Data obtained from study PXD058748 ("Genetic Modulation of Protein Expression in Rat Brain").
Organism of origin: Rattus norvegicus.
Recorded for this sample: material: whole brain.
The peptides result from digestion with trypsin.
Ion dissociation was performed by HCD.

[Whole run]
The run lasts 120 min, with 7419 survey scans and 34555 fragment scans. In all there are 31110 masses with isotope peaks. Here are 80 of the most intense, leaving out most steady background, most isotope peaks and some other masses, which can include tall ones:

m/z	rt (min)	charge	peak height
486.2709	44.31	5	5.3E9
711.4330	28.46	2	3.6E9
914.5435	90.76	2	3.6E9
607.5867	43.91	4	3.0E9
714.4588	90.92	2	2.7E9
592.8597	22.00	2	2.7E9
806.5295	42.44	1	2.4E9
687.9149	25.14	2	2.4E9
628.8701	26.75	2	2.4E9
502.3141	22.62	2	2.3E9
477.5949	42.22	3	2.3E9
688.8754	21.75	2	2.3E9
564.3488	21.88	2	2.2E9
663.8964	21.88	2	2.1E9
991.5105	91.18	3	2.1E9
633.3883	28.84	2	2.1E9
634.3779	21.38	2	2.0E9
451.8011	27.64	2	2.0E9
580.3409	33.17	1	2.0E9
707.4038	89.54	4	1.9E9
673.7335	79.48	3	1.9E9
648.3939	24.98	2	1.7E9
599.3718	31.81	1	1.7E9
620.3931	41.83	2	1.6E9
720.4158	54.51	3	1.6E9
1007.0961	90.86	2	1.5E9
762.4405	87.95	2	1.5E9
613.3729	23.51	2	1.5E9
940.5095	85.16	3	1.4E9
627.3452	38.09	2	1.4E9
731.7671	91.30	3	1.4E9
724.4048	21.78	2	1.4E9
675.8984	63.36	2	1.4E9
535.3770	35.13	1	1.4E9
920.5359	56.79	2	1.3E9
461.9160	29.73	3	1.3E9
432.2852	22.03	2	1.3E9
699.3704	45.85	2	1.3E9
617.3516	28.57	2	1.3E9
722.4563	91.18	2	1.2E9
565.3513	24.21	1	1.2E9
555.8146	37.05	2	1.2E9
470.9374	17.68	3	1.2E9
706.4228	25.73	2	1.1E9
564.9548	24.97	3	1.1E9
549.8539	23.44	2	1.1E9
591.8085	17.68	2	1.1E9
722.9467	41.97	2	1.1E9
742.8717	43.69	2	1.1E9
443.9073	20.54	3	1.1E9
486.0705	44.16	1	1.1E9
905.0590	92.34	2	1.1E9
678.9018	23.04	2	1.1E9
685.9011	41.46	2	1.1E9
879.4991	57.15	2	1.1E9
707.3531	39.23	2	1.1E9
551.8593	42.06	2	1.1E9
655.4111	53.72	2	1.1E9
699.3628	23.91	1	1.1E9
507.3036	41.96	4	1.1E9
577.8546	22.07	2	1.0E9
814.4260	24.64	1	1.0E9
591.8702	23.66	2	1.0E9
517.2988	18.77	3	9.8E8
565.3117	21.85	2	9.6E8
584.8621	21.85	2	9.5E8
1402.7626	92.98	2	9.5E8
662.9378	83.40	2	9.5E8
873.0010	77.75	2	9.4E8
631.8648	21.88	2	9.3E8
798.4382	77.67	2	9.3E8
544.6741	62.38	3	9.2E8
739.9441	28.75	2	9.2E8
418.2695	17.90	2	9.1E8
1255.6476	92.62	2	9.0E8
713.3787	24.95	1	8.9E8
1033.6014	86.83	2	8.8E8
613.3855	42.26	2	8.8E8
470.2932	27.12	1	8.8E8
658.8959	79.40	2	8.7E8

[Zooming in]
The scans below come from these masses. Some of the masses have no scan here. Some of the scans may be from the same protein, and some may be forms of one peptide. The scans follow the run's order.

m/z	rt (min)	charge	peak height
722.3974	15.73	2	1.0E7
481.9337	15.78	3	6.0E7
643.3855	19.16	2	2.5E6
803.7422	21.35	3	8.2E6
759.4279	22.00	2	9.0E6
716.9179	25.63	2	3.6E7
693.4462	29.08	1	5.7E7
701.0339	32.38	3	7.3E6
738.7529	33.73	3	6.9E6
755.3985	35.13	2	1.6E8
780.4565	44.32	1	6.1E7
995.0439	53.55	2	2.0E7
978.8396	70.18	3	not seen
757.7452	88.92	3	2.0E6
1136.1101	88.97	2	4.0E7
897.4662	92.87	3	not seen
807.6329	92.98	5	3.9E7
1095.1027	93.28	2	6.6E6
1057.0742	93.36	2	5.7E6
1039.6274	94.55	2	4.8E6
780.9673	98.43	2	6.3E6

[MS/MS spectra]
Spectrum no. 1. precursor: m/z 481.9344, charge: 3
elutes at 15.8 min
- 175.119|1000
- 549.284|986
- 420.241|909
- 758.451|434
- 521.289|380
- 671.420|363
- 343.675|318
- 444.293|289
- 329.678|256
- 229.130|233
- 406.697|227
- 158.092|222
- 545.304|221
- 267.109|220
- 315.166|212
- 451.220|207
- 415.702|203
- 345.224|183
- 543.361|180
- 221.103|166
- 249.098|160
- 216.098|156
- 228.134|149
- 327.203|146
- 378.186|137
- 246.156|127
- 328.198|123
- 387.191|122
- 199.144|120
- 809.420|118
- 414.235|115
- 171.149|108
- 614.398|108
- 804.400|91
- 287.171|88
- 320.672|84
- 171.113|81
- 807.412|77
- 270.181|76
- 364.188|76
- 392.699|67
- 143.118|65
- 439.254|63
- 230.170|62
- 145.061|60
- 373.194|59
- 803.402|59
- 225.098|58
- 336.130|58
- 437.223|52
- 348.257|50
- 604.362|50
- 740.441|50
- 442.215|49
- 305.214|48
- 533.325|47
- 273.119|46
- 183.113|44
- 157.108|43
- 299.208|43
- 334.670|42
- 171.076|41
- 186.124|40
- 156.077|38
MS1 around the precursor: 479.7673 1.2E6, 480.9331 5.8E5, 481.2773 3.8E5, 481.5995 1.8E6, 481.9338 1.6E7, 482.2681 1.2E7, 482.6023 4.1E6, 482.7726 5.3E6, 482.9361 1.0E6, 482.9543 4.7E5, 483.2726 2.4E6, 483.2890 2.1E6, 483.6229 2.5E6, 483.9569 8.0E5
Peptide call: [TMTpro]-DEHSGAVVVAR
Confidence in the match: confident, 99%
Protein: MAGUK p55 subfamily member 3 (Mpp3, O88954)
Assignments:
- 175.119|1000 y1
- 549.284|986 b2
- 420.241|909 b1
- 758.451|434 y8
- 521.289|380 a2
- 671.420|363 y7
- 343.675|318 b3++
- 444.293|289 y4
- 329.678|256 unknown
- 229.130|233 y2-NH3
- 406.697|227 b5-H2O++
- 158.092|222 y1-NH3
- 545.304|221 unknown
- 267.109|220 int EH
- 315.166|212 int SGAV
- 451.220|207 b6++
- 415.702|203 b5++
- 345.224|183 y3
- 543.361|180 y5
- 221.103|166 unknown
- 249.098|160 int EH-H2O
- 216.098|156 int SGA
- 228.134|149 int GAV
- 327.203|146 int GAVV
- 378.186|137 b4-H2O++
- 246.156|127 y2
- 328.198|123 y3-NH3
- 387.191|122 b4++
- 199.144|120 int VV
- 809.420|118 unknown
- 414.235|115 unknown
- 171.149|108 int VV-CO
- 614.398|108 y6
- 804.400|91 unknown
- 287.171|88 unknown
- 320.672|84 unknown
- 171.113|81 int AV
- 807.412|77 unknown
- 270.181|76 int AVV
- 364.188|76 unknown
- 392.699|67 unknown
- 143.118|65 int AV-CO
- 439.254|63 y9-H2O++
- 230.170|62 unknown
- 145.061|60 int SG
- 373.194|59 unknown
- 803.402|59 unknown
- 225.098|58 int HS
- 336.130|58 unknown
- 437.223|52 unknown
- 348.257|50 unknown
- 604.362|50 unknown
- 740.441|50 y8-H2O
- 442.215|49 b6-H2O++
- 305.214|48 whole tag
- 533.325|47 unknown
- 273.119|46 unknown
- 183.113|44 unknown
- 157.108|43 y1-H2O
- 299.208|43 unknown
- 334.670|42 b3-H2O++
- 171.076|41 unknown
- 186.124|40 unknown
- 156.077|38 unknown

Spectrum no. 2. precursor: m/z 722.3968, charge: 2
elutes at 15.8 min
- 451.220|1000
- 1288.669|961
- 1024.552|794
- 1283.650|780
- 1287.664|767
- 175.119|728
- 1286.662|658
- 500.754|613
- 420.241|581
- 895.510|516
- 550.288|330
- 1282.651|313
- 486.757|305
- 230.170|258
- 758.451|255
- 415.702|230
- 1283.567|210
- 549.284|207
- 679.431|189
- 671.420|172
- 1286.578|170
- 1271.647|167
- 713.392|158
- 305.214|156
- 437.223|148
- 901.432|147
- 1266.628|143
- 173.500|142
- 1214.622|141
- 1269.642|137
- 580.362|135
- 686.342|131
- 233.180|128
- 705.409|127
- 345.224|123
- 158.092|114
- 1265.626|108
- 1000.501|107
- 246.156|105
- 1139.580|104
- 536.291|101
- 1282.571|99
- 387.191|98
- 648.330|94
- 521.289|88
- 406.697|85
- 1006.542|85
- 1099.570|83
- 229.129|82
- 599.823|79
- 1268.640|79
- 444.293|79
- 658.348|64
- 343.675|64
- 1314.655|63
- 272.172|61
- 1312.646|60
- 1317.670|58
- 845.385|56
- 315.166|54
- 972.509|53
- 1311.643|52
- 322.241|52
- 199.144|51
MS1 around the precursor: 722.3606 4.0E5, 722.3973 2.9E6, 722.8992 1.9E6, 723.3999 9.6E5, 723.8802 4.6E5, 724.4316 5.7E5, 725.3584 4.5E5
Same neutral mass as scan 1, at another charge and at about the same time. Recurring here: scan 1's b5++, b6++, y1, y2, y3, y4, y7 and y8.
Peptide call: [TMTpro]-DEHSGAVVVAR
Confidence in the match: confident, 99%
Protein: MAGUK p55 subfamily member 3 (Mpp3, O88954)
Assignments:
- 451.220|1000 b6++
- 1288.669|961 unknown
- 1024.552|794 y10
- 1283.650|780 unknown
- 1287.664|767 unknown
- 175.119|728 y1
- 1286.662|658 unknown
- 500.754|613 b7++
- 420.241|581 b1
- 895.510|516 y9
- 550.288|330 b8++
- 1282.651|313 unknown
- 486.757|305 unknown
- 230.170|258 unknown
- 758.451|255 y8
- 415.702|230 b5++
- 1283.567|210 unknown
- 549.284|207 b2
- 679.431|189 unknown
- 671.420|172 y7
- 1286.578|170 unknown
- 1271.647|167 unknown
- 713.392|158 p-H2O++
- 305.214|156 whole tag
- 437.223|148 unknown
- 901.432|147 b6
- 1266.628|143 unknown
- 173.500|142 unknown
- 1214.622|141 unknown
- 1269.642|137 unknown
- 580.362|135 unknown
- 686.342|131 b3
- 233.180|128 unknown
- 705.409|127 unknown
- 345.224|123 y3
- 158.092|114 y1-NH3
- 1265.626|108 unknown
- 1000.501|107 b7
- 246.156|105 y2
- 1139.580|104 unknown
- 536.291|101 unknown
- 1282.571|99 unknown
- 387.191|98 unknown
- 648.330|94 unknown
- 521.289|88 a2
- 406.697|85 b5-H2O++
- 1006.542|85 y10-H2O
- 1099.570|83 b8
- 229.129|82 y2-NH3
- 599.823|79 b9++
- 1268.640|79 unknown
- 444.293|79 y4
- 658.348|64 a3
- 343.675|64 unknown
- 1314.655|63 unknown
- 272.172|61 unknown
- 1312.646|60 unknown
- 1317.670|58 unknown
- 845.385|56 unknown
- 315.166|54 int SGAV
- 972.509|53 a7
- 1311.643|52 unknown
- 322.241|52 unknown
- 199.144|51 int VV

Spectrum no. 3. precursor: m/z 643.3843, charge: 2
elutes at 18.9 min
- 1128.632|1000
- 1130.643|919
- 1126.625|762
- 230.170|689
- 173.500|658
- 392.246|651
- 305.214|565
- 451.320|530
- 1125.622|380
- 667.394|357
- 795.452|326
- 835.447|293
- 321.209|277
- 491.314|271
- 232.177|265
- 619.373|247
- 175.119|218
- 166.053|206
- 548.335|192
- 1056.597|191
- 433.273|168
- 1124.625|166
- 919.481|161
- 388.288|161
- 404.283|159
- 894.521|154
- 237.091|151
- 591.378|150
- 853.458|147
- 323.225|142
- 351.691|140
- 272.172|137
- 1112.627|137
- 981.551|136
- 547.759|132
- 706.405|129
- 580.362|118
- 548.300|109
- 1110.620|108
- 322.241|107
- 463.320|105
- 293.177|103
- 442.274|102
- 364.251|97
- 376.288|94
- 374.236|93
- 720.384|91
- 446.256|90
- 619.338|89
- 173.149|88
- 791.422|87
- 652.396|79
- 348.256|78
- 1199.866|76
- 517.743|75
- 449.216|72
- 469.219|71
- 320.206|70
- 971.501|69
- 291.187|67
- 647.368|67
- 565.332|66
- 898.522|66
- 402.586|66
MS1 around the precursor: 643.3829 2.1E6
Peptide call: [TMTpro]-SVGASEK[TMTpro]
Confidence in the match: confident, 98%
Protein: Antigen peptide transporter 1 (Tap1, P36370)
Assignments:
- 1128.632|1000 unknown
- 1130.643|919 unknown
- 1126.625|762 unknown
- 230.170|689 unknown
- 173.500|658 unknown
- 392.246|651 b1
- 305.214|565 whole tag
- 451.320|530 y1
- 1125.622|380 unknown
- 667.394|357 y3
- 795.452|326 y5
- 835.447|293 b6
- 321.209|277 unknown
- 491.314|271 b2
- 232.177|265 unknown
- 619.373|247 b4
- 175.119|218 unknown
- 166.053|206 unknown
- 548.335|192 b3
- 1056.597|191 unknown
- 433.273|168 unknown
- 1124.625|166 unknown
- 919.481|161 unknown
- 388.288|161 unknown
- 404.283|159 unknown
- 894.521|154 y6
- 237.091|151 unknown
- 591.378|150 a4
- 853.458|147 unknown
- 323.225|142 unknown
- 351.691|140 unknown
- 272.172|137 unknown
- 1112.627|137 unknown
- 981.551|136 unknown
- 547.759|132 unknown
- 706.405|129 b5
- 580.362|118 y2
- 548.300|109 unknown
- 1110.620|108 unknown
- 322.241|107 unknown
- 463.320|105 a2
- 293.177|103 unknown
- 442.274|102 unknown
- 364.251|97 a1
- 376.288|94 unknown
- 374.236|93 unknown
- 720.384|91 unknown
- 446.256|90 unknown
- 619.338|89 unknown
- 173.149|88 unknown
- 791.422|87 unknown
- 652.396|79 unknown
- 348.256|78 unknown
- 1199.866|76 unknown
- 517.743|75 unknown
- 449.216|72 unknown
- 469.219|71 unknown
- 320.206|70 unknown
- 971.501|69 unknown
- 291.187|67 unknown
- 647.368|67 unknown
- 565.332|66 unknown
- 898.522|66 unknown
- 402.586|66 unknown

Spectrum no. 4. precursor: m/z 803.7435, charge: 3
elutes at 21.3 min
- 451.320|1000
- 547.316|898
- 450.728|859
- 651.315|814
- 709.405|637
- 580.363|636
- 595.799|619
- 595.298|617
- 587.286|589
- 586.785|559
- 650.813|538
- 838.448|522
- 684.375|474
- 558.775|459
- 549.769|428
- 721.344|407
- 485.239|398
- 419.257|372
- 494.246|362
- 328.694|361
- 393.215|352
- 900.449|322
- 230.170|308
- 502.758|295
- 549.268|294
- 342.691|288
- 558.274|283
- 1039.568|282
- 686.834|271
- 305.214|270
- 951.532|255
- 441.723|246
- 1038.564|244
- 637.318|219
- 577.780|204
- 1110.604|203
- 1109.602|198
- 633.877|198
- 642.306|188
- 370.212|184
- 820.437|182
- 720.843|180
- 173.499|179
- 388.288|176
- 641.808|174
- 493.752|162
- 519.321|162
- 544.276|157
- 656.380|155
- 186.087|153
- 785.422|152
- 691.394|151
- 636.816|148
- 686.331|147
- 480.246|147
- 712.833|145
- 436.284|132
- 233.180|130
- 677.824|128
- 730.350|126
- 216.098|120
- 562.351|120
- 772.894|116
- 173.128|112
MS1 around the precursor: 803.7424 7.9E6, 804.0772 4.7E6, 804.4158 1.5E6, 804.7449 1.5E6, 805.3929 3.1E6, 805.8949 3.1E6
Peptide call: [TMTpro]-NQHTDSQGQASLEEEK[TMTpro]
Confidence in the match: confident, 99%
Protein: Zinc finger FYVE-type containing 19 (Zfyve19, A0A8I6GL48)
Assignments:
- 451.320|1000 y1
- 547.316|898 b2
- 450.728|859 b5++
- 651.315|814 b9++ isotope
- 709.405|637 y3
- 580.363|636 y2
- 595.799|619 unknown
- 595.298|617 unknown
- 587.286|589 b8++ isotope
- 586.785|559 b8++
- 650.813|538 b9++
- 838.448|522 y4
- 684.375|474 b3
- 558.775|459 unknown
- 549.769|428 unknown
- 721.344|407 unknown
- 485.239|398 b6-H2O++
- 419.257|372 b1
- 494.246|362 b6++
- 328.694|361 unknown
- 393.215|352 b4++
- 900.449|322 b5
- 230.170|308 unknown
- 502.758|295 unknown
- 549.268|294 b7-H2O++
- 342.691|288 b3++
- 558.274|283 b7++
- 1039.568|282 y6 isotope
- 686.834|271 unknown
- 305.214|270 whole tag
- 951.532|255 y5
- 441.723|246 b5-H2O++
- 1038.564|244 y6
- 637.318|219 unknown
- 577.780|204 b8-H2O++
- 1110.604|203 y7 isotope
- 1109.602|198 y7
- 633.877|198 unknown
- 642.306|188 b9-NH3++
- 370.212|184 unknown
- 820.437|182 y4-H2O
- 720.843|180 b11-H2O++
- 173.499|179 unknown
- 388.288|176 unknown
- 641.808|174 b9-H2O++
- 493.752|162 unknown
- 519.321|162 a2
- 544.276|157 unknown
- 656.380|155 a3
- 186.087|153 int QG
- 785.422|152 b4
- 691.394|151 y3-H2O
- 636.816|148 unknown
- 686.331|147 b10++
- 480.246|147 unknown
- 712.833|145 unknown
- 436.284|132 unknown
- 233.180|130 unknown
- 677.824|128 b10-NH3++
- 730.350|126 unknown
- 216.098|120 int SQ
- 562.351|120 y2-H2O
- 772.894|116 unknown
- 173.128|112 unknown

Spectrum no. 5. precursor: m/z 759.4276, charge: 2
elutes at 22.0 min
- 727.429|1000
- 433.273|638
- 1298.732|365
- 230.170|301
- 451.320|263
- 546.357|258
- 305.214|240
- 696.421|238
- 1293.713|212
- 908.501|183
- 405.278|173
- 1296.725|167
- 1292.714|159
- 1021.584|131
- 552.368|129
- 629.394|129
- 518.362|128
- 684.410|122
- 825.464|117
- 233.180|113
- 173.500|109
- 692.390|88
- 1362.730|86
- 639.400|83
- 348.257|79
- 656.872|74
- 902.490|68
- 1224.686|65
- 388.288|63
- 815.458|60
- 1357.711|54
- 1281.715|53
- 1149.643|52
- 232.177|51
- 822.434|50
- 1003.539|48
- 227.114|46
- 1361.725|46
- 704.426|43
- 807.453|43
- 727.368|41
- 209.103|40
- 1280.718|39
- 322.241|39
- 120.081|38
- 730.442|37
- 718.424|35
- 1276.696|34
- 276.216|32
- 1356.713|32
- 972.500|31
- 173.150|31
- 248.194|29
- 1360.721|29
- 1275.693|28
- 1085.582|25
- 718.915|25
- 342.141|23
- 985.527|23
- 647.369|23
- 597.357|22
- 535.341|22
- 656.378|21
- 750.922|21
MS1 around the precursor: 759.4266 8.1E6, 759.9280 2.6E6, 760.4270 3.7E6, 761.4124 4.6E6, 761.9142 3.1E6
Peptide call: [TMTpro]-QLM[Oxidation]EGSTK[TMTpro]
Confidence in the match: confident, 99%
Protein: 3-hydroxyisobutyryl-CoA hydrolase, mitochondrial (Hibch, Q5XIE6)
Assignments:
- 727.429|1000 p-CH4SO++
- 433.273|638 b1
- 1298.732|365 unknown
- 230.170|301 unknown
- 451.320|263 y1
- 546.357|258 b2
- 305.214|240 whole tag
- 696.421|238 y4
- 1293.713|212 unknown
- 908.501|183 y6-CH4SO
- 405.278|173 a1
- 1296.725|167 unknown
- 1292.714|159 unknown
- 1021.584|131 y7-CH4SO
- 552.368|129 y2
- 629.394|129 b3-CH4SO
- 518.362|128 a2
- 684.410|122 unknown
- 825.464|117 y5
- 233.180|113 unknown
- 173.500|109 unknown
- 692.390|88 unknown
- 1362.730|86 unknown
- 639.400|83 y3
- 348.257|79 unknown
- 656.872|74 unknown
- 902.490|68 b6-CH4SO
- 1224.686|65 unknown
- 388.288|63 unknown
- 815.458|60 b5-CH4SO
- 1357.711|54 unknown
- 1281.715|53 unknown
- 1149.643|52 unknown
- 232.177|51 unknown
- 822.434|50 b4
- 1003.539|48 b7-CH4SO
- 227.114|46 unknown
- 1361.725|46 unknown
- 704.426|43 unknown
- 807.453|43 y5-H2O
- 727.368|41 unknown
- 209.103|40 unknown
- 1280.718|39 unknown
- 322.241|39 unknown
- 120.081|38 unknown
- 730.442|37 unknown
- 718.424|35 unknown
- 1276.696|34 unknown
- 276.216|32 unknown
- 1356.713|32 unknown
- 972.500|31 y6
- 173.150|31 unknown
- 248.194|29 unknown
- 1360.721|29 unknown
- 1275.693|28 unknown
- 1085.582|25 y7
- 718.915|25 unknown
- 342.141|23 unknown
- 985.527|23 unknown
- 647.369|23 unknown
- 597.357|22 unknown
- 535.341|22 y2-NH3
- 656.378|21 unknown
- 750.922|21 p-NH3++

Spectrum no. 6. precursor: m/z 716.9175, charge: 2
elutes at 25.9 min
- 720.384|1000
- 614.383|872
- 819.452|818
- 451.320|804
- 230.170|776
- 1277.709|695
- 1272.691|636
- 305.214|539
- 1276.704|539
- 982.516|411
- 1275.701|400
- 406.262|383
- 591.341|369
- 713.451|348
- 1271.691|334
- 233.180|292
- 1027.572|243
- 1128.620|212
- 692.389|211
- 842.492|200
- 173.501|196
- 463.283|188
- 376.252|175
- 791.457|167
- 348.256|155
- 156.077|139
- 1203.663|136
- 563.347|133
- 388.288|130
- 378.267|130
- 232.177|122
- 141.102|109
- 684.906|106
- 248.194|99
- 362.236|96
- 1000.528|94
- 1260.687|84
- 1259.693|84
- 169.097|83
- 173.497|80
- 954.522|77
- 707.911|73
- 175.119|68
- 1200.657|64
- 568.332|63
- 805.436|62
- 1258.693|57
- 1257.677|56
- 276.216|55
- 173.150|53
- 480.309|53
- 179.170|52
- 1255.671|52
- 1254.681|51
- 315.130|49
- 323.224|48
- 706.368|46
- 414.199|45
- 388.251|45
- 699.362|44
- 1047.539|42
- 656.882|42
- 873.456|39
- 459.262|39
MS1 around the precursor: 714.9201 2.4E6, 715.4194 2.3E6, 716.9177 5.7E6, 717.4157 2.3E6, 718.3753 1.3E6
Peptide call: [TMTpro]-TGQEVYK[TMTpro]
Confidence in the match: confident, 99%
Protein: RAB guanine nucleotide exchange factor 1 (Rabgef1, A0A8I6ABA8)
Assignments:
- 720.384|1000 b4
- 614.383|872 y2
- 819.452|818 b5
- 451.320|804 y1
- 230.170|776 unknown
- 1277.709|695 unknown
- 1272.691|636 unknown
- 305.214|539 whole tag
- 1276.704|539 unknown
- 982.516|411 b6
- 1275.701|400 unknown
- 406.262|383 b1
- 591.341|369 b3
- 713.451|348 y3
- 1271.691|334 unknown
- 233.180|292 unknown
- 1027.572|243 y6
- 1128.620|212 unknown
- 692.389|211 a4
- 842.492|200 y4
- 173.501|196 unknown
- 463.283|188 b2
- 376.252|175 unknown
- 791.457|167 a5
- 348.256|155 unknown
- 156.077|139 unknown
- 1203.663|136 unknown
- 563.347|133 a3
- 388.288|130 unknown
- 378.267|130 a1
- 232.177|122 unknown
- 141.102|109 unknown
- 684.906|106 unknown
- 248.194|99 unknown
- 362.236|96 unknown
- 1000.528|94 unknown
- 1260.687|84 unknown
- 1259.693|84 unknown
- 169.097|83 unknown
- 173.497|80 unknown
- 954.522|77 a6
- 707.911|73 p-H2O++
- 175.119|68 unknown
- 1200.657|64 unknown
- 568.332|63 unknown
- 805.436|62 unknown
- 1258.693|57 unknown
- 1257.677|56 unknown
- 276.216|55 unknown
- 173.150|53 unknown
- 480.309|53 unknown
- 179.170|52 unknown
- 1255.671|52 unknown
- 1254.681|51 unknown
- 315.130|49 int GQE
- 323.224|48 unknown
- 706.368|46 unknown
- 414.199|45 int GQEV
- 388.251|45 unknown
- 699.362|44 unknown
- 1047.539|42 unknown
- 656.882|42 unknown
- 873.456|39 unknown
- 459.262|39 unknown

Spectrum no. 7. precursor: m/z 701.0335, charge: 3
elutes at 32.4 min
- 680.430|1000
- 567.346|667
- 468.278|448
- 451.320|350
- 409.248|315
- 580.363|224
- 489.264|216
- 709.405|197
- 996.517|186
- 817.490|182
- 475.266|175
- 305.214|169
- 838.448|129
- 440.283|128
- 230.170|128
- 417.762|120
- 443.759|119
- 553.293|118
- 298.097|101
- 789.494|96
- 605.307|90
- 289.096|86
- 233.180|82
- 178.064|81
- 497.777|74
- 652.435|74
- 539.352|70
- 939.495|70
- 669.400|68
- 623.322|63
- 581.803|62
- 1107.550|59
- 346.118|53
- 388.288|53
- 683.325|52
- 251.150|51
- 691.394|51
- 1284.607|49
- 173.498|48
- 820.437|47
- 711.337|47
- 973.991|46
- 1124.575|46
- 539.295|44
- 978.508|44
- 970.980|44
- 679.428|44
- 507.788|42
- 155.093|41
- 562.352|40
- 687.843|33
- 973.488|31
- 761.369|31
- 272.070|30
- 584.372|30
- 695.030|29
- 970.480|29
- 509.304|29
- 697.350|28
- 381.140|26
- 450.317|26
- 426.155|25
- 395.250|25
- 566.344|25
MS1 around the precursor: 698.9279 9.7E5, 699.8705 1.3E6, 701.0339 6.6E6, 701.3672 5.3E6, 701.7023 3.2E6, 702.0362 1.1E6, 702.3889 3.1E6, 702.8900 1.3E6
Peptide call: [TMTpro]-YVLHC[Carbamidomethyl]QGTEEEK[TMTpro]
Confidence in the match: confident, 99%
Protein: Eukaryotic peptide chain release factor subunit 1 (Etf1, Q5U2Q7)
Assignments:
- 680.430|1000 b3
- 567.346|667 b2
- 468.278|448 b1
- 451.320|350 y1
- 409.248|315 b4++
- 580.363|224 y2
- 489.264|216 b5++
- 709.405|197 y3
- 996.517|186 y6
- 817.490|182 b4
- 475.266|175 unknown
- 305.214|169 whole tag
- 838.448|129 y4
- 440.283|128 a1
- 230.170|128 unknown
- 417.762|120 unknown
- 443.759|119 unknown
- 553.293|118 b6++
- 298.097|101 int HC[Carbamidomethyl]
- 789.494|96 a4
- 605.307|90 unknown
- 289.096|86 int C[Carbamidomethyl]Q
- 233.180|82 unknown
- 178.064|81 unknown
- 497.777|74 unknown
- 652.435|74 a3
- 539.352|70 a2
- 939.495|70 y5
- 669.400|68 unknown
- 623.322|63 b8-H2O++
- 581.803|62 b7++
- 1107.550|59 y7-NH3
- 346.118|53 int C[Carbamidomethyl]QG
- 388.288|53 unknown
- 683.325|52 unknown
- 251.150|51 int LH
- 691.394|51 y3-H2O
- 1284.607|49 y8
- 173.498|48 unknown
- 820.437|47 y4-H2O
- 711.337|47 y9++
- 973.991|46 unknown
- 1124.575|46 y7
- 539.295|44 unknown
- 978.508|44 y6-H2O
- 970.980|44 unknown
- 679.428|44 unknown
- 507.788|42 unknown
- 155.093|41 unknown
- 562.352|40 y2-H2O
- 687.843|33 b9-H2O++
- 973.488|31 unknown
- 761.369|31 b10++
- 272.070|30 unknown
- 584.372|30 unknown
- 695.030|29 p-H2O+++
- 970.480|29 unknown
- 509.304|29 unknown
- 697.350|28 unknown
- 381.140|26 unknown
- 450.317|26 unknown
- 426.155|25 int HC[Carbamidomethyl]Q
- 395.250|25 unknown
- 566.344|25 unknown

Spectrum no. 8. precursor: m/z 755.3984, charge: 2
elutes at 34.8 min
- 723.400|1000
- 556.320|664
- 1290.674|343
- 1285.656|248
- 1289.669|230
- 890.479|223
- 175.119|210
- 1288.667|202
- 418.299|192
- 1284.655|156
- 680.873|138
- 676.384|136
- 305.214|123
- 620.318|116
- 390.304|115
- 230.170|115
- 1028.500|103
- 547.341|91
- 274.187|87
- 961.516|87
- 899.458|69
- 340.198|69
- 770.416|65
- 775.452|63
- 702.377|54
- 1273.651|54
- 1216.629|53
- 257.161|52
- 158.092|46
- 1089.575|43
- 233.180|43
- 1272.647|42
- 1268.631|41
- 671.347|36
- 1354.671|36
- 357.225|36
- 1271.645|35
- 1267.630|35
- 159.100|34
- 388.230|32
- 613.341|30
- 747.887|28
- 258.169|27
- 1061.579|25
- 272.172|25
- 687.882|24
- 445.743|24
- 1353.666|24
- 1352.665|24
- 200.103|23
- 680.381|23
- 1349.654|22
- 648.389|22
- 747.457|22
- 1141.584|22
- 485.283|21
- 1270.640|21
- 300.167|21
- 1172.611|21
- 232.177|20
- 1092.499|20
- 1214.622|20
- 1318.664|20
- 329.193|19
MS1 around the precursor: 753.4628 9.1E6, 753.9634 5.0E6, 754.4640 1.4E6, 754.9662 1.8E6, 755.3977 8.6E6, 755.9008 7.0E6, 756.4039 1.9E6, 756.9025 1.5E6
Peptide call: [TMTpro]-IEEVDAQM[Oxidation]VR
Confidence in the match: confident, 99%
Protein: Cytochrome b-c1 complex subunit 1, mitochondrial (Uqcrc1, Q68FY0)
Assignments:
- 723.400|1000 p-CH4SO++
- 556.320|664 y5-CH4SO
- 1290.674|343 unknown
- 1285.656|248 unknown
- 1289.669|230 unknown
- 890.479|223 b5
- 175.119|210 y1
- 1288.667|202 unknown
- 418.299|192 b1
- 1284.655|156 unknown
- 680.873|138 unknown
- 676.384|136 b3
- 305.214|123 whole tag
- 620.318|116 y5
- 390.304|115 a1
- 230.170|115 unknown
- 1028.500|103 y9-CH4SO
- 547.341|91 b2
- 274.187|87 y2
- 961.516|87 b6
- 899.458|69 y8-CH4SO
- 340.198|69 unknown
- 770.416|65 y7-CH4SO
- 775.452|63 b4
- 702.377|54 unknown
- 1273.651|54 unknown
- 1216.629|53 unknown
- 257.161|52 y2-NH3
- 158.092|46 y1-NH3
- 1089.575|43 b7
- 233.180|43 unknown
- 1272.647|42 unknown
- 1268.631|41 unknown
- 671.347|36 y6-CH4SO
- 1354.671|36 unknown
- 357.225|36 y3-CH4SO
- 1271.645|35 unknown
- 1267.630|35 unknown
- 159.100|34 unknown
- 388.230|32 unknown
- 613.341|30 unknown
- 747.887|28 unknown
- 258.169|27 unknown
- 1061.579|25 a7
- 272.172|25 unknown
- 687.882|24 unknown
- 445.743|24 unknown
- 1353.666|24 unknown
- 1352.665|24 unknown
- 200.103|23 unknown
- 680.381|23 unknown
- 1349.654|22 unknown
- 648.389|22 a3
- 747.457|22 a4
- 1141.584|22 unknown
- 485.283|21 y4-CH4SO
- 1270.640|21 unknown
- 300.167|21 unknown
- 1172.611|21 b8-CH4SO
- 232.177|20 unknown
- 1092.499|20 y9
- 1214.622|20 unknown
- 1318.664|20 unknown
- 329.193|19 unknown

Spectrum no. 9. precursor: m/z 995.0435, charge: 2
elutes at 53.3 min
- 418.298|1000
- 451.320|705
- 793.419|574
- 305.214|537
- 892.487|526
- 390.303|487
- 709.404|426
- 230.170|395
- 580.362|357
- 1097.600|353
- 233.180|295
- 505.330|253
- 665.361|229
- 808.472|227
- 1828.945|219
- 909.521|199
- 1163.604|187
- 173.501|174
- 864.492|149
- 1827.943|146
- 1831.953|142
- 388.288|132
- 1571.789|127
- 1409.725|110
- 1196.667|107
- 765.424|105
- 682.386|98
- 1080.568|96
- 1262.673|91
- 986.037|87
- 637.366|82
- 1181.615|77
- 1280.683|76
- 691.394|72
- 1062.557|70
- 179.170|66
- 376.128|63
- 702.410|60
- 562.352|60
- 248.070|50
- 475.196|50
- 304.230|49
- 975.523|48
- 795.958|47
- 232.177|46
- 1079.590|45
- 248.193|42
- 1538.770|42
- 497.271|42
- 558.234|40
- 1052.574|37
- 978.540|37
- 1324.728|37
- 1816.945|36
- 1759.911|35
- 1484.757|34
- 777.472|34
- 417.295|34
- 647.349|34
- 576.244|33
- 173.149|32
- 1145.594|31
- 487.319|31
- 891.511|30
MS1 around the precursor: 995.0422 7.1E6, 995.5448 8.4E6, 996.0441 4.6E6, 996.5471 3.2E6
Peptide call: [TMTpro]-ISC[Carbamidomethyl]QVTSTVEEK[TMTpro]
Confidence in the match: confident, 99%
Protein: Anillin, actin binding protein (Anln, A0A8I6AE50)
Assignments:
- 418.298|1000 b1
- 451.320|705 y1
- 793.419|574 b4
- 305.214|537 whole tag
- 892.487|526 b5
- 390.303|487 a1
- 709.404|426 y3
- 230.170|395 unknown
- 580.362|357 y2
- 1097.600|353 y7
- 233.180|295 unknown
- 505.330|253 b2
- 665.361|229 b3
- 808.472|227 y4
- 1828.945|219 unknown
- 909.521|199 y5
- 1163.604|187 b8-H2O
- 173.501|174 unknown
- 864.492|149 a5
- 1827.943|146 unknown
- 1831.953|142 unknown
- 388.288|132 unknown
- 1571.789|127 y11
- 1409.725|110 b10
- 1196.667|107 y8
- 765.424|105 a4
- 682.386|98 unknown
- 1080.568|96 b7
- 1262.673|91 b9-H2O
- 986.037|87 p-H2O++
- 637.366|82 a3
- 1181.615|77 b8
- 1280.683|76 b9
- 691.394|72 y3-H2O
- 1062.557|70 b7-H2O
- 179.170|66 unknown
- 376.128|63 int SC[Carbamidomethyl]Q
- 702.410|60 unknown
- 562.352|60 y2-H2O
- 248.070|50 int SC[Carbamidomethyl]
- 475.196|50 int SC[Carbamidomethyl]QV
- 304.230|49 unknown
- 975.523|48 b6-H2O
- 795.958|47 unknown
- 232.177|46 unknown
- 1079.590|45 y7-H2O
- 248.193|42 unknown
- 1538.770|42 b11
- 497.271|42 unknown
- 558.234|40 unknown
- 1052.574|37 a7
- 978.540|37 y6-H2O
- 1324.728|37 y9
- 1816.945|36 unknown
- 1759.911|35 unknown
- 1484.757|34 y10
- 777.472|34 unknown
- 417.295|34 unknown
- 647.349|34 b3-H2O
- 576.244|33 unknown
- 173.149|32 unknown
- 1145.594|31 unknown
- 487.319|31 b2-H2O
- 891.511|30 y5-H2O

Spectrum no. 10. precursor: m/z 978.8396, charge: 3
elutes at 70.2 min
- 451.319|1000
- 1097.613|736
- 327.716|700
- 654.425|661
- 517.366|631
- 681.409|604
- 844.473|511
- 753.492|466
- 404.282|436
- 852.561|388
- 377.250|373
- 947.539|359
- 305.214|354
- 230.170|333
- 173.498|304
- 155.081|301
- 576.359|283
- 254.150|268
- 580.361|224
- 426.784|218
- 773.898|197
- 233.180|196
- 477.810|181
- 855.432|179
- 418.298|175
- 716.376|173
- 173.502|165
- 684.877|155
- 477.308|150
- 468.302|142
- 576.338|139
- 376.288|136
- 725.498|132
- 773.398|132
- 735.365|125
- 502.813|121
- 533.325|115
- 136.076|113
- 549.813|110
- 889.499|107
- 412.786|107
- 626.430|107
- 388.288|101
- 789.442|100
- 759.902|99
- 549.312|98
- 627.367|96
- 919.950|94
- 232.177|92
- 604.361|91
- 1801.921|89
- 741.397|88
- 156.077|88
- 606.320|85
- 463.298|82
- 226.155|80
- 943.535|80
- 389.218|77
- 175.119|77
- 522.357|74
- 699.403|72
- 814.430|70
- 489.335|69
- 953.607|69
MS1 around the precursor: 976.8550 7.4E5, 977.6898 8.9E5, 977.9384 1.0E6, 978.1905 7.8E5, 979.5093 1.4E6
Peptide call: [TMTpro]-VIHVVTSEM[Oxidation]DNYEPGVYTEK[TMTpro]
Confidence in the match: confident, 99%
Protein: Catenin alpha-1 (Ctnna1, Q5U302)
Assignments:
- 451.319|1000 y1
- 1097.613|736 y7
- 327.716|700 b3++
- 654.425|661 b3
- 517.366|631 b2
- 681.409|604 y3
- 844.473|511 y4
- 753.492|466 b4
- 404.282|436 b1
- 852.561|388 b5
- 377.250|373 b4++
- 947.539|359 unknown
- 305.214|354 whole tag
- 230.170|333 unknown
- 173.498|304 unknown
- 155.081|301 int PG
- 576.359|283 unknown
- 254.150|268 int PGV
- 580.361|224 y2
- 426.784|218 b5++
- 773.898|197 b11++ isotope
- 233.180|196 unknown
- 477.810|181 b6++ isotope
- 855.432|179 unknown
- 418.298|175 unknown
- 716.376|173 b10++
- 173.502|165 unknown
- 684.877|155 unknown
- 477.308|150 b6++
- 468.302|142 b6-H2O++
- 576.338|139 b8-H2O++
- 376.288|136 a1
- 725.498|132 a4
- 773.398|132 b11++
- 735.365|125 unknown
- 502.813|121 unknown
- 533.325|115 unknown
- 136.076|113 immonium Y
- 549.813|110 y7++ isotope
- 889.499|107 unknown
- 412.786|107 unknown
- 626.430|107 a3
- 388.288|101 unknown
- 789.442|100 unknown
- 759.902|99 unknown
- 549.312|98 y7++
- 627.367|96 unknown
- 919.950|94 unknown
- 232.177|92 unknown
- 604.361|91 unknown
- 1801.921|89 unknown
- 741.397|88 unknown
- 156.077|88 unknown
- 606.320|85 unknown
- 463.298|82 unknown
- 226.155|80 unknown
- 943.535|80 y5
- 389.218|77 unknown
- 175.119|77 unknown
- 522.357|74 unknown
- 699.403|72 unknown
- 814.430|70 unknown
- 489.335|69 unknown
- 953.607|69 b6

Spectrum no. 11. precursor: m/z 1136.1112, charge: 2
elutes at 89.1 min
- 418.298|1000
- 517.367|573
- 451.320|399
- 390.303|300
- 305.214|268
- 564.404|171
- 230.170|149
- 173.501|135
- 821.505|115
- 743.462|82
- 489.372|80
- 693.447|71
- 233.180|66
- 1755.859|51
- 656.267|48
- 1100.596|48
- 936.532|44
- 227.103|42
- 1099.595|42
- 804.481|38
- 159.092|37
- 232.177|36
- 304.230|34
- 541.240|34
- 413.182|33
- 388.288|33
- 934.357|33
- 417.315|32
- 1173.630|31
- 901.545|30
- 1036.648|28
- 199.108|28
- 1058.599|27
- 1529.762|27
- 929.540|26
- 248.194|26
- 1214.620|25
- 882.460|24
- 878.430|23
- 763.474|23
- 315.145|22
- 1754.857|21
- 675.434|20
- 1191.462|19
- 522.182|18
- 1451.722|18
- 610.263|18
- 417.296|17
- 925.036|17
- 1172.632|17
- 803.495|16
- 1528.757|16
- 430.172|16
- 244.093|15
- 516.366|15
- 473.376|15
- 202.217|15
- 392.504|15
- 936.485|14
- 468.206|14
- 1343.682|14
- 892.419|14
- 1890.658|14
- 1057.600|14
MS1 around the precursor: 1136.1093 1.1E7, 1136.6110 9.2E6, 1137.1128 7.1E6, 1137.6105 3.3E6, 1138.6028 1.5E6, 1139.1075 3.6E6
Peptide call: [TMTpro]-IVPEWQDYDQEIK[TMTpro]
Confidence in the match: confident, 99%
Protein: UDP-glucose:glycoprotein glucosyltransferase 1 (Uggt1, Q9JLA3)
Assignments:
- 418.298|1000 b1
- 517.367|573 b2
- 451.320|399 y1
- 390.303|300 a1
- 305.214|268 whole tag
- 564.404|171 y2
- 230.170|149 unknown
- 173.501|135 unknown
- 821.505|115 y4
- 743.462|82 b4
- 489.372|80 a2
- 693.447|71 y3
- 233.180|66 unknown
- 1755.859|51 unknown
- 656.267|48 int PEWQD
- 1100.596|48 y6 isotope
- 936.532|44 y5
- 227.103|42 int PE
- 1099.595|42 y6
- 804.481|38 y4-NH3
- 159.092|37 immonium W
- 232.177|36 unknown
- 304.230|34 unknown
- 541.240|34 int PEWQ
- 413.182|33 int PEW
- 388.288|33 unknown
- 934.357|33 unknown
- 417.315|32 unknown
- 1173.630|31 unknown
- 901.545|30 a5
- 1036.648|28 unknown
- 199.108|28 int PE-CO
- 1058.599|27 unknown
- 1529.762|27 y9 isotope
- 929.540|26 b5
- 248.194|26 unknown
- 1214.620|25 y7
- 882.460|24 unknown
- 878.430|23 unknown
- 763.474|23 unknown
- 315.145|22 int WQ
- 1754.857|21 y11
- 675.434|20 y3-H2O
- 1191.462|19 unknown
- 522.182|18 int QDYD
- 1451.722|18 unknown
- 610.263|18 unknown
- 417.296|17 unknown
- 925.036|17 unknown
- 1172.632|17 b7
- 803.495|16 y4-H2O
- 1528.757|16 y9
- 430.172|16 int WQD
- 244.093|15 int QD
- 516.366|15 unknown
- 473.376|15 unknown
- 202.217|15 unknown
- 392.504|15 unknown
- 936.485|14 unknown
- 468.206|14 unknown
- 1343.682|14 unknown
- 892.419|14 unknown
- 1890.658|14 unknown
- 1057.600|14 b6

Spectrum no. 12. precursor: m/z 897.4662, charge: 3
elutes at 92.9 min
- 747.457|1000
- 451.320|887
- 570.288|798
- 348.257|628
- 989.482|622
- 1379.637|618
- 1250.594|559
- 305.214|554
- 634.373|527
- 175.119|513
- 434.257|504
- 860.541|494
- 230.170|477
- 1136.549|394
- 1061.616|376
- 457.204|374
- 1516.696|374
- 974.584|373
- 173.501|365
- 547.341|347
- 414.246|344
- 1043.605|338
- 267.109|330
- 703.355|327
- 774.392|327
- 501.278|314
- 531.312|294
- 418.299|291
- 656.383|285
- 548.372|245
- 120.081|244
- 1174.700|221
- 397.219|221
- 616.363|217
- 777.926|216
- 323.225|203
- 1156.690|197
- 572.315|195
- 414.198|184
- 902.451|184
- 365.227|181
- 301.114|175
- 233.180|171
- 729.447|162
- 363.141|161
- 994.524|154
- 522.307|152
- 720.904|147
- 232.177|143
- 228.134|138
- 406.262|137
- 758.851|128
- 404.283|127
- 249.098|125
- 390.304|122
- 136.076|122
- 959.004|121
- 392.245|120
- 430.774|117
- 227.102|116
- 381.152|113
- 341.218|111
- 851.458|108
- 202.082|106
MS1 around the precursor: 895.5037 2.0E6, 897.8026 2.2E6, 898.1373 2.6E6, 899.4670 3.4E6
Peptide call: [TMTpro]-EISLLNSIHENFSQAMASPAAR
Confidence in the match: confident, 99%
Protein: Coiled-coil domain-containing protein 93 (Ccdc93, Q5BJT7)
Assignments:
- 747.457|1000 b4
- 451.320|887 unknown
- 570.288|798 unknown
- 348.257|628 unknown
- 989.482|622 y10
- 1379.637|618 y13
- 1250.594|559 y12
- 305.214|554 whole tag
- 634.373|527 b3
- 175.119|513 y1
- 434.257|504 b1
- 860.541|494 b5
- 230.170|477 unknown
- 1136.549|394 y11
- 1061.616|376 b7
- 457.204|374 unknown
- 1516.696|374 y14
- 974.584|373 b6
- 173.501|365 unknown
- 547.341|347 b2
- 414.246|344 y4
- 1043.605|338 b7-H2O
- 267.109|330 int HE
- 703.355|327 y7
- 774.392|327 y8
- 501.278|314 y5
- 531.312|294 unknown
- 418.299|291 unknown
- 656.383|285 b9++
- 548.372|245 unknown
- 120.081|244 immonium F
- 1174.700|221 b8
- 397.219|221 y4-NH3
- 616.363|217 b3-H2O
- 777.926|216 b11++
- 323.225|203 unknown
- 1156.690|197 b8-H2O
- 572.315|195 y6
- 414.198|184 unknown
- 902.451|184 y9
- 365.227|181 unknown
- 301.114|175 unknown
- 233.180|171 unknown
- 729.447|162 b4-H2O
- 363.141|161 int HEN-H2O
- 994.524|154 b15++
- 522.307|152 unknown
- 720.904|147 b10++
- 232.177|143 unknown
- 228.134|138 int LN
- 406.262|137 a1
- 758.851|128 y14++
- 404.283|127 unknown
- 249.098|125 int HE-H2O
- 390.304|122 unknown
- 136.076|122 unknown
- 959.004|121 b14++
- 392.245|120 unknown
- 430.774|117 unknown
- 227.102|116 unknown
- 381.152|113 int HEN
- 341.218|111 int LLN
- 851.458|108 b12++
- 202.082|106 int NS

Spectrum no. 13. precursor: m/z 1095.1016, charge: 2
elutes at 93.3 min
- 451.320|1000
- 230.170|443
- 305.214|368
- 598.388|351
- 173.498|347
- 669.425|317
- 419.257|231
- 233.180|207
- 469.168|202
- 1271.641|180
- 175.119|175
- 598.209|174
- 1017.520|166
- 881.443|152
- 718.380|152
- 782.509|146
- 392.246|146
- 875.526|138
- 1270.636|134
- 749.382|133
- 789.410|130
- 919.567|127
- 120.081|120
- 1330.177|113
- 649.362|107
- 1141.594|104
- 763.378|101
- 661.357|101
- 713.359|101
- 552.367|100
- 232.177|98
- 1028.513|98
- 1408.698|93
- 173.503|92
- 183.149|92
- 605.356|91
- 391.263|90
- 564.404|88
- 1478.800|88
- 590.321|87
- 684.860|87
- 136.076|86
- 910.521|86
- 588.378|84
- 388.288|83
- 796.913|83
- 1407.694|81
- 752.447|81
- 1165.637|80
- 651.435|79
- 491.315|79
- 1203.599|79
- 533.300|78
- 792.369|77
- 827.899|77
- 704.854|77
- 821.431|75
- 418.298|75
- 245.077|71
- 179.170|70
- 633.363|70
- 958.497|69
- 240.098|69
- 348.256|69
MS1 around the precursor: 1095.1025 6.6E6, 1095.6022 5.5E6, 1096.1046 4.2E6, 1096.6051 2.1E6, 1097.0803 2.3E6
Peptide call: [TMTpro]-NNGAGYFLEHLAFK[TMTpro]
Confidence in the match: confident, 99%
Protein: Cytochrome b-c1 complex subunit 1, mitochondrial (Uqcrc1, Q68FY0)
Assignments:
- 451.320|1000 y1
- 230.170|443 unknown
- 305.214|368 whole tag
- 598.388|351 y2
- 173.498|347 unknown
- 669.425|317 y3
- 419.257|231 b1
- 233.180|207 unknown
- 469.168|202 unknown
- 1271.641|180 b9 isotope
- 175.119|175 unknown
- 598.209|174 unknown
- 1017.520|166 unknown
- 881.443|152 b6
- 718.380|152 b5
- 782.509|146 y4
- 392.246|146 unknown
- 875.526|138 unknown
- 1270.636|134 b9
- 749.382|133 unknown
- 789.410|130 unknown
- 919.567|127 y5
- 120.081|120 immonium F
- 1330.177|113 unknown
- 649.362|107 unknown
- 1141.594|104 b8
- 763.378|101 unknown
- 661.357|101 b4
- 713.359|101 unknown
- 552.367|100 unknown
- 232.177|98 unknown
- 1028.513|98 b7
- 1408.698|93 b10 isotope
- 173.503|92 unknown
- 183.149|92 unknown
- 605.356|91 unknown
- 391.263|90 a1
- 564.404|88 unknown
- 1478.800|88 unknown
- 590.321|87 b3
- 684.860|87 unknown
- 136.076|86 immonium Y
- 910.521|86 unknown
- 588.378|84 unknown
- 388.288|83 unknown
- 796.913|83 unknown
- 1407.694|81 b10
- 752.447|81 unknown
- 1165.637|80 unknown
- 651.435|79 unknown
- 491.315|79 unknown
- 1203.599|79 unknown
- 533.300|78 b2
- 792.369|77 unknown
- 827.899|77 unknown
- 704.854|77 unknown
- 821.431|75 unknown
- 418.298|75 unknown
- 245.077|71 unknown
- 179.170|70 unknown
- 633.363|70 a4
- 958.497|69 unknown
- 240.098|69 unknown
- 348.256|69 unknown

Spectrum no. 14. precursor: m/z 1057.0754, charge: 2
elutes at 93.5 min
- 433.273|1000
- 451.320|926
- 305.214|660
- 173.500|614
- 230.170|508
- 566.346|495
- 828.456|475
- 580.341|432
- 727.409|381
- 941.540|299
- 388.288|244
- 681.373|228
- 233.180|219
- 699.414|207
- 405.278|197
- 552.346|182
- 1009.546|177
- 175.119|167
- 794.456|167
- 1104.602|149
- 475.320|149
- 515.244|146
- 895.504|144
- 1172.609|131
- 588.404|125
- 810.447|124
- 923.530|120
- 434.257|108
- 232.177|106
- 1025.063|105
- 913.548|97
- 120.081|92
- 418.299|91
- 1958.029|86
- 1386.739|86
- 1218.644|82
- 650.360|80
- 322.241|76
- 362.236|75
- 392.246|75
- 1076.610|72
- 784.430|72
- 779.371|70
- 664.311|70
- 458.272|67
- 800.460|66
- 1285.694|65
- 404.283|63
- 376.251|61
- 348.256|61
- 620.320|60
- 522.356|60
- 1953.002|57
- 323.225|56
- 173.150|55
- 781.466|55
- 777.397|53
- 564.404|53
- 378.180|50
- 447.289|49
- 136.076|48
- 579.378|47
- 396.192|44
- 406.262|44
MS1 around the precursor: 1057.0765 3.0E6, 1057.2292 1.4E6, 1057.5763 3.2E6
Peptide call: [TMTpro]-QFFTLYNTLDDK[TMTpro]
Confidence in the match: confident, 99%
Protein: Coiled-coil domain-containing protein 93 (Ccdc93, Q5BJT7)
Assignments:
- 433.273|1000 b1
- 451.320|926 y1
- 305.214|660 whole tag
- 173.500|614 unknown
- 230.170|508 unknown
- 566.346|495 y2
- 828.456|475 b4
- 580.341|432 b2
- 727.409|381 b3
- 941.540|299 b5
- 388.288|244 unknown
- 681.373|228 y3
- 233.180|219 unknown
- 699.414|207 a3
- 405.278|197 a1
- 552.346|182 a2
- 1009.546|177 y6
- 175.119|167 unknown
- 794.456|167 y4
- 1104.602|149 b6
- 475.320|149 unknown
- 515.244|146 unknown
- 895.504|144 y5
- 1172.609|131 y7
- 588.404|125 unknown
- 810.447|124 b4-H2O
- 923.530|120 b5-H2O
- 434.257|108 unknown
- 232.177|106 unknown
- 1025.063|105 unknown
- 913.548|97 a5
- 120.081|92 immonium F
- 418.299|91 unknown
- 1958.029|86 unknown
- 1386.739|86 y9
- 1218.644|82 b7
- 650.360|80 unknown
- 322.241|76 unknown
- 362.236|75 unknown
- 392.246|75 unknown
- 1076.610|72 a6
- 784.430|72 unknown
- 779.371|70 unknown
- 664.311|70 unknown
- 458.272|67 unknown
- 800.460|66 a4
- 1285.694|65 y8
- 404.283|63 unknown
- 376.251|61 unknown
- 348.256|61 unknown
- 620.320|60 unknown
- 522.356|60 unknown
- 1953.002|57 unknown
- 323.225|56 unknown
- 173.150|55 unknown
- 781.466|55 unknown
- 777.397|53 unknown
- 564.404|53 unknown
- 378.180|50 int FFT-H2O
- 447.289|49 unknown
- 136.076|48 immonium Y
- 579.378|47 unknown
- 396.192|44 int FFT
- 406.262|44 unknown

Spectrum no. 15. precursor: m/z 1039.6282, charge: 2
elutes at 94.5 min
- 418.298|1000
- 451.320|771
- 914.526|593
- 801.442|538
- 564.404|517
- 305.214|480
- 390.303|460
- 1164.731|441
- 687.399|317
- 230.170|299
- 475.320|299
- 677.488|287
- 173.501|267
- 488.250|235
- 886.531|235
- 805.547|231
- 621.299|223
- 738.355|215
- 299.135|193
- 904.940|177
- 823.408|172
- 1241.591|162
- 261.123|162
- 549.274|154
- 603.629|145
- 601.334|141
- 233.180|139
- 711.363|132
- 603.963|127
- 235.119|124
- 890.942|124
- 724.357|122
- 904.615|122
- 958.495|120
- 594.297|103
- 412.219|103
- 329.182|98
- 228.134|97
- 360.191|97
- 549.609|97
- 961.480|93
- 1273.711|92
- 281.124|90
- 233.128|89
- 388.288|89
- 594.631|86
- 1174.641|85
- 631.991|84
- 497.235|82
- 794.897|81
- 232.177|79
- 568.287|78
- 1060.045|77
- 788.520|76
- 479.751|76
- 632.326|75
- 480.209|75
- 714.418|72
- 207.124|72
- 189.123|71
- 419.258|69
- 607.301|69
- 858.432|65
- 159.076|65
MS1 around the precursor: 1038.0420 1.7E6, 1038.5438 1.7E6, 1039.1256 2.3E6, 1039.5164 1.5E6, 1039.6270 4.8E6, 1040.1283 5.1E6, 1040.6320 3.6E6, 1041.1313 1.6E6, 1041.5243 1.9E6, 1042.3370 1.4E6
Peptide call: [TMTpro]-IGPDNLPYVQILK[TMTpro]
Confidence in the match: confident, 99%
Protein: receptor protein-tyrosine kinase (rCG_43058, A6IW16)
Assignments:
- 418.298|1000 b1
- 451.320|771 y1
- 914.526|593 b6
- 801.442|538 b5
- 564.404|517 y2
- 305.214|480 whole tag
- 390.303|460 a1
- 1164.731|441 y7
- 687.399|317 b4
- 230.170|299 unknown
- 475.320|299 b2
- 677.488|287 y3
- 173.501|267 unknown
- 488.250|235 int NLPY
- 886.531|235 a6
- 805.547|231 y4
- 621.299|223 unknown
- 738.355|215 unknown
- 299.135|193 unknown
- 904.940|177 unknown
- 823.408|172 unknown
- 1241.591|162 unknown
- 261.123|162 int PY
- 549.274|154 unknown
- 603.629|145 unknown
- 601.334|141 int PYVQI
- 233.180|139 unknown
- 711.363|132 unknown
- 603.963|127 unknown
- 235.119|124 unknown
- 890.942|124 unknown
- 724.357|122 unknown
- 904.615|122 y5
- 958.495|120 unknown
- 594.297|103 unknown
- 412.219|103 unknown
- 329.182|98 unknown
- 228.134|97 int NL
- 360.191|97 int PYV
- 549.609|97 unknown
- 961.480|93 unknown
- 1273.711|92 b9
- 281.124|90 unknown
- 233.128|89 int PY-CO
- 388.288|89 unknown
- 594.631|86 unknown
- 1174.641|85 b8
- 631.991|84 unknown
- 497.235|82 unknown
- 794.897|81 unknown
- 232.177|79 unknown
- 568.287|78 unknown
- 1060.045|77 unknown
- 788.520|76 y4-NH3
- 479.751|76 unknown
- 632.326|75 unknown
- 480.209|75 unknown
- 714.418|72 int PYVQIL
- 207.124|72 unknown
- 189.123|71 unknown
- 419.258|69 unknown
- 607.301|69 unknown
- 858.432|65 unknown
- 159.076|65 unknown

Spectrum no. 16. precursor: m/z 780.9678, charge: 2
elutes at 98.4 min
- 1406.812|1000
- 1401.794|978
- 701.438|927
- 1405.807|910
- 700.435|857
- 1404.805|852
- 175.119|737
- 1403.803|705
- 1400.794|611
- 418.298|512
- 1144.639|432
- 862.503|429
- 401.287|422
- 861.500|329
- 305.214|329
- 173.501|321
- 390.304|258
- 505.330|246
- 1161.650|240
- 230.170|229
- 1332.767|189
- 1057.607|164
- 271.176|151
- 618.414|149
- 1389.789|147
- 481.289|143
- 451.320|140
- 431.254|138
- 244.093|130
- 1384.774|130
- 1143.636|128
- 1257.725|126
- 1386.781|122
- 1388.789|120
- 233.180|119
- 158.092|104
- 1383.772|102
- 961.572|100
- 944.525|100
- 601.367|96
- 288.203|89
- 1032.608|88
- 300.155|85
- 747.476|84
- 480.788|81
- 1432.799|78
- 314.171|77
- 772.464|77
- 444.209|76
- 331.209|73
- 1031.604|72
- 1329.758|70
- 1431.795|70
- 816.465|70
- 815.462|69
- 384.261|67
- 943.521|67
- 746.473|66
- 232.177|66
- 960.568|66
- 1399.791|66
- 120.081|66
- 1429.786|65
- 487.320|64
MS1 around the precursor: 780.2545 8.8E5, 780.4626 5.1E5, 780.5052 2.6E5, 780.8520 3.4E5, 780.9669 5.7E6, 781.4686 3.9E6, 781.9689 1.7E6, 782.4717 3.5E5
Peptide call: [TMTpro]-LSLQDVAELLR
Confidence in the match: confident, 99%
Protein: Sirtuin 3 (Sirt3, A0A8I5XWT5)
Assignments:
- 1406.812|1000 unknown
- 1401.794|978 unknown
- 701.438|927 unknown
- 1405.807|910 unknown
- 700.435|857 y6
- 1404.805|852 unknown
- 175.119|737 y1
- 1403.803|705 unknown
- 1400.794|611 unknown
- 418.298|512 b1
- 1144.639|432 unknown
- 862.503|429 unknown
- 401.287|422 y3
- 861.500|329 b5
- 305.214|329 whole tag
- 173.501|321 unknown
- 390.304|258 a1
- 505.330|246 b2
- 1161.650|240 unknown
- 230.170|229 unknown
- 1332.767|189 unknown
- 1057.607|164 unknown
- 271.176|151 y2-NH3
- 618.414|149 b3
- 1389.789|147 unknown
- 481.289|143 unknown
- 451.320|140 unknown
- 431.254|138 unknown
- 244.093|130 unknown
- 1384.774|130 unknown
- 1143.636|128 y10
- 1257.725|126 unknown
- 1386.781|122 unknown
- 1388.789|120 unknown
- 233.180|119 unknown
- 158.092|104 y1-NH3
- 1383.772|102 unknown
- 961.572|100 unknown
- 944.525|100 unknown
- 601.367|96 y5
- 288.203|89 y2
- 1032.608|88 b7 isotope
- 300.155|85 int VAE
- 747.476|84 unknown
- 480.788|81 unknown
- 1432.799|78 unknown
- 314.171|77 int AEL
- 772.464|77 unknown
- 444.209|76 int SLQD
- 331.209|73 unknown
- 1031.604|72 b7
- 1329.758|70 unknown
- 1431.795|70 unknown
- 816.465|70 y7 isotope
- 815.462|69 y7
- 384.261|67 y3-NH3
- 943.521|67 y8
- 746.473|66 b4
- 232.177|66 unknown
- 960.568|66 b6
- 1399.791|66 unknown
- 120.081|66 unknown
- 1429.786|65 unknown
- 487.320|64 b2-H2O

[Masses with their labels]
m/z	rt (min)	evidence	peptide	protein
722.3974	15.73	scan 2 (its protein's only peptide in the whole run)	[TMTpro]-DEHSGAVVVAR	Mpp3 (rests on one peptide)
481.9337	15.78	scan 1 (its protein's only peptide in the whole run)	[TMTpro]-DEHSGAVVVAR	Mpp3 (rests on one peptide)
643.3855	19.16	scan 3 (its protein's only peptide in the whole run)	[TMTpro]-SVGASEK[TMTpro]	Tap1 (rests on one peptide)
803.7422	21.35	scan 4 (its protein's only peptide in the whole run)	[TMTpro]-NQHTDSQGQASLEEEK[TMTpro]	Zfyve19 (rests on one peptide)
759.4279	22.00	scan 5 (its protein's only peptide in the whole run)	[TMTpro]-QLM[Oxidation]EGSTK[TMTpro]	Hibch (rests on one peptide)
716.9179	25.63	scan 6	[TMTpro]-TGQEVYK[TMTpro]	Rabgef1
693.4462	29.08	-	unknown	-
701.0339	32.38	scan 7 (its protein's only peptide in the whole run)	[TMTpro]-YVLHC[Carbamidomethyl]QGTEEEK[TMTpro]	Etf1 (rests on one peptide)
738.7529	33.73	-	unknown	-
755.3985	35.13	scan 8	[TMTpro]-IEEVDAQM[Oxidation]VR	Uqcrc1
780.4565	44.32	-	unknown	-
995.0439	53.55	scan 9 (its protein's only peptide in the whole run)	[TMTpro]-ISC[Carbamidomethyl]QVTSTVEEK[TMTpro]	Anln (rests on one peptide)
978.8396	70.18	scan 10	[TMTpro]-VIHVVTSEM[Oxidation]DNYEPGVYTEK[TMTpro]	Ctnna1
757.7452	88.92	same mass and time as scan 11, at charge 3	[TMTpro]-IVPEWQDYDQEIK[TMTpro]	Uggt1
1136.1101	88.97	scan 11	[TMTpro]-IVPEWQDYDQEIK[TMTpro]	Uggt1
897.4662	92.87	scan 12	[TMTpro]-EISLLNSIHENFSQAMASPAAR	Ccdc93
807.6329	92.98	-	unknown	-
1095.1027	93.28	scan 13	[TMTpro]-NNGAGYFLEHLAFK[TMTpro]	Uqcrc1
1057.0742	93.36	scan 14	[TMTpro]-QFFTLYNTLDDK[TMTpro]	Ccdc93
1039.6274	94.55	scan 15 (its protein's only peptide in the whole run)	[TMTpro]-IGPDNLPYVQILK[TMTpro]	receptor protein-tyrosine kinase (A6IW16) (rests on one peptide)
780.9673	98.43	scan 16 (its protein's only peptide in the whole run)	[TMTpro]-LSLQDVAELLR	Sirt3 (rests on one peptide)

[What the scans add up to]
- Scans 8 and 13: 2 peptides of Cytochrome b-c1 complex subunit 1, mitochondrial (Uqcrc1, Q68FY0). These scans cover residues 86-99 and 433-442 of its 480 residues.
- Scans 12 and 14: 2 peptides of Coiled-coil domain-containing protein 93 (Ccdc93, Q5BJT7). These scans cover residues 515-526 and 533-554 of its 629 residues.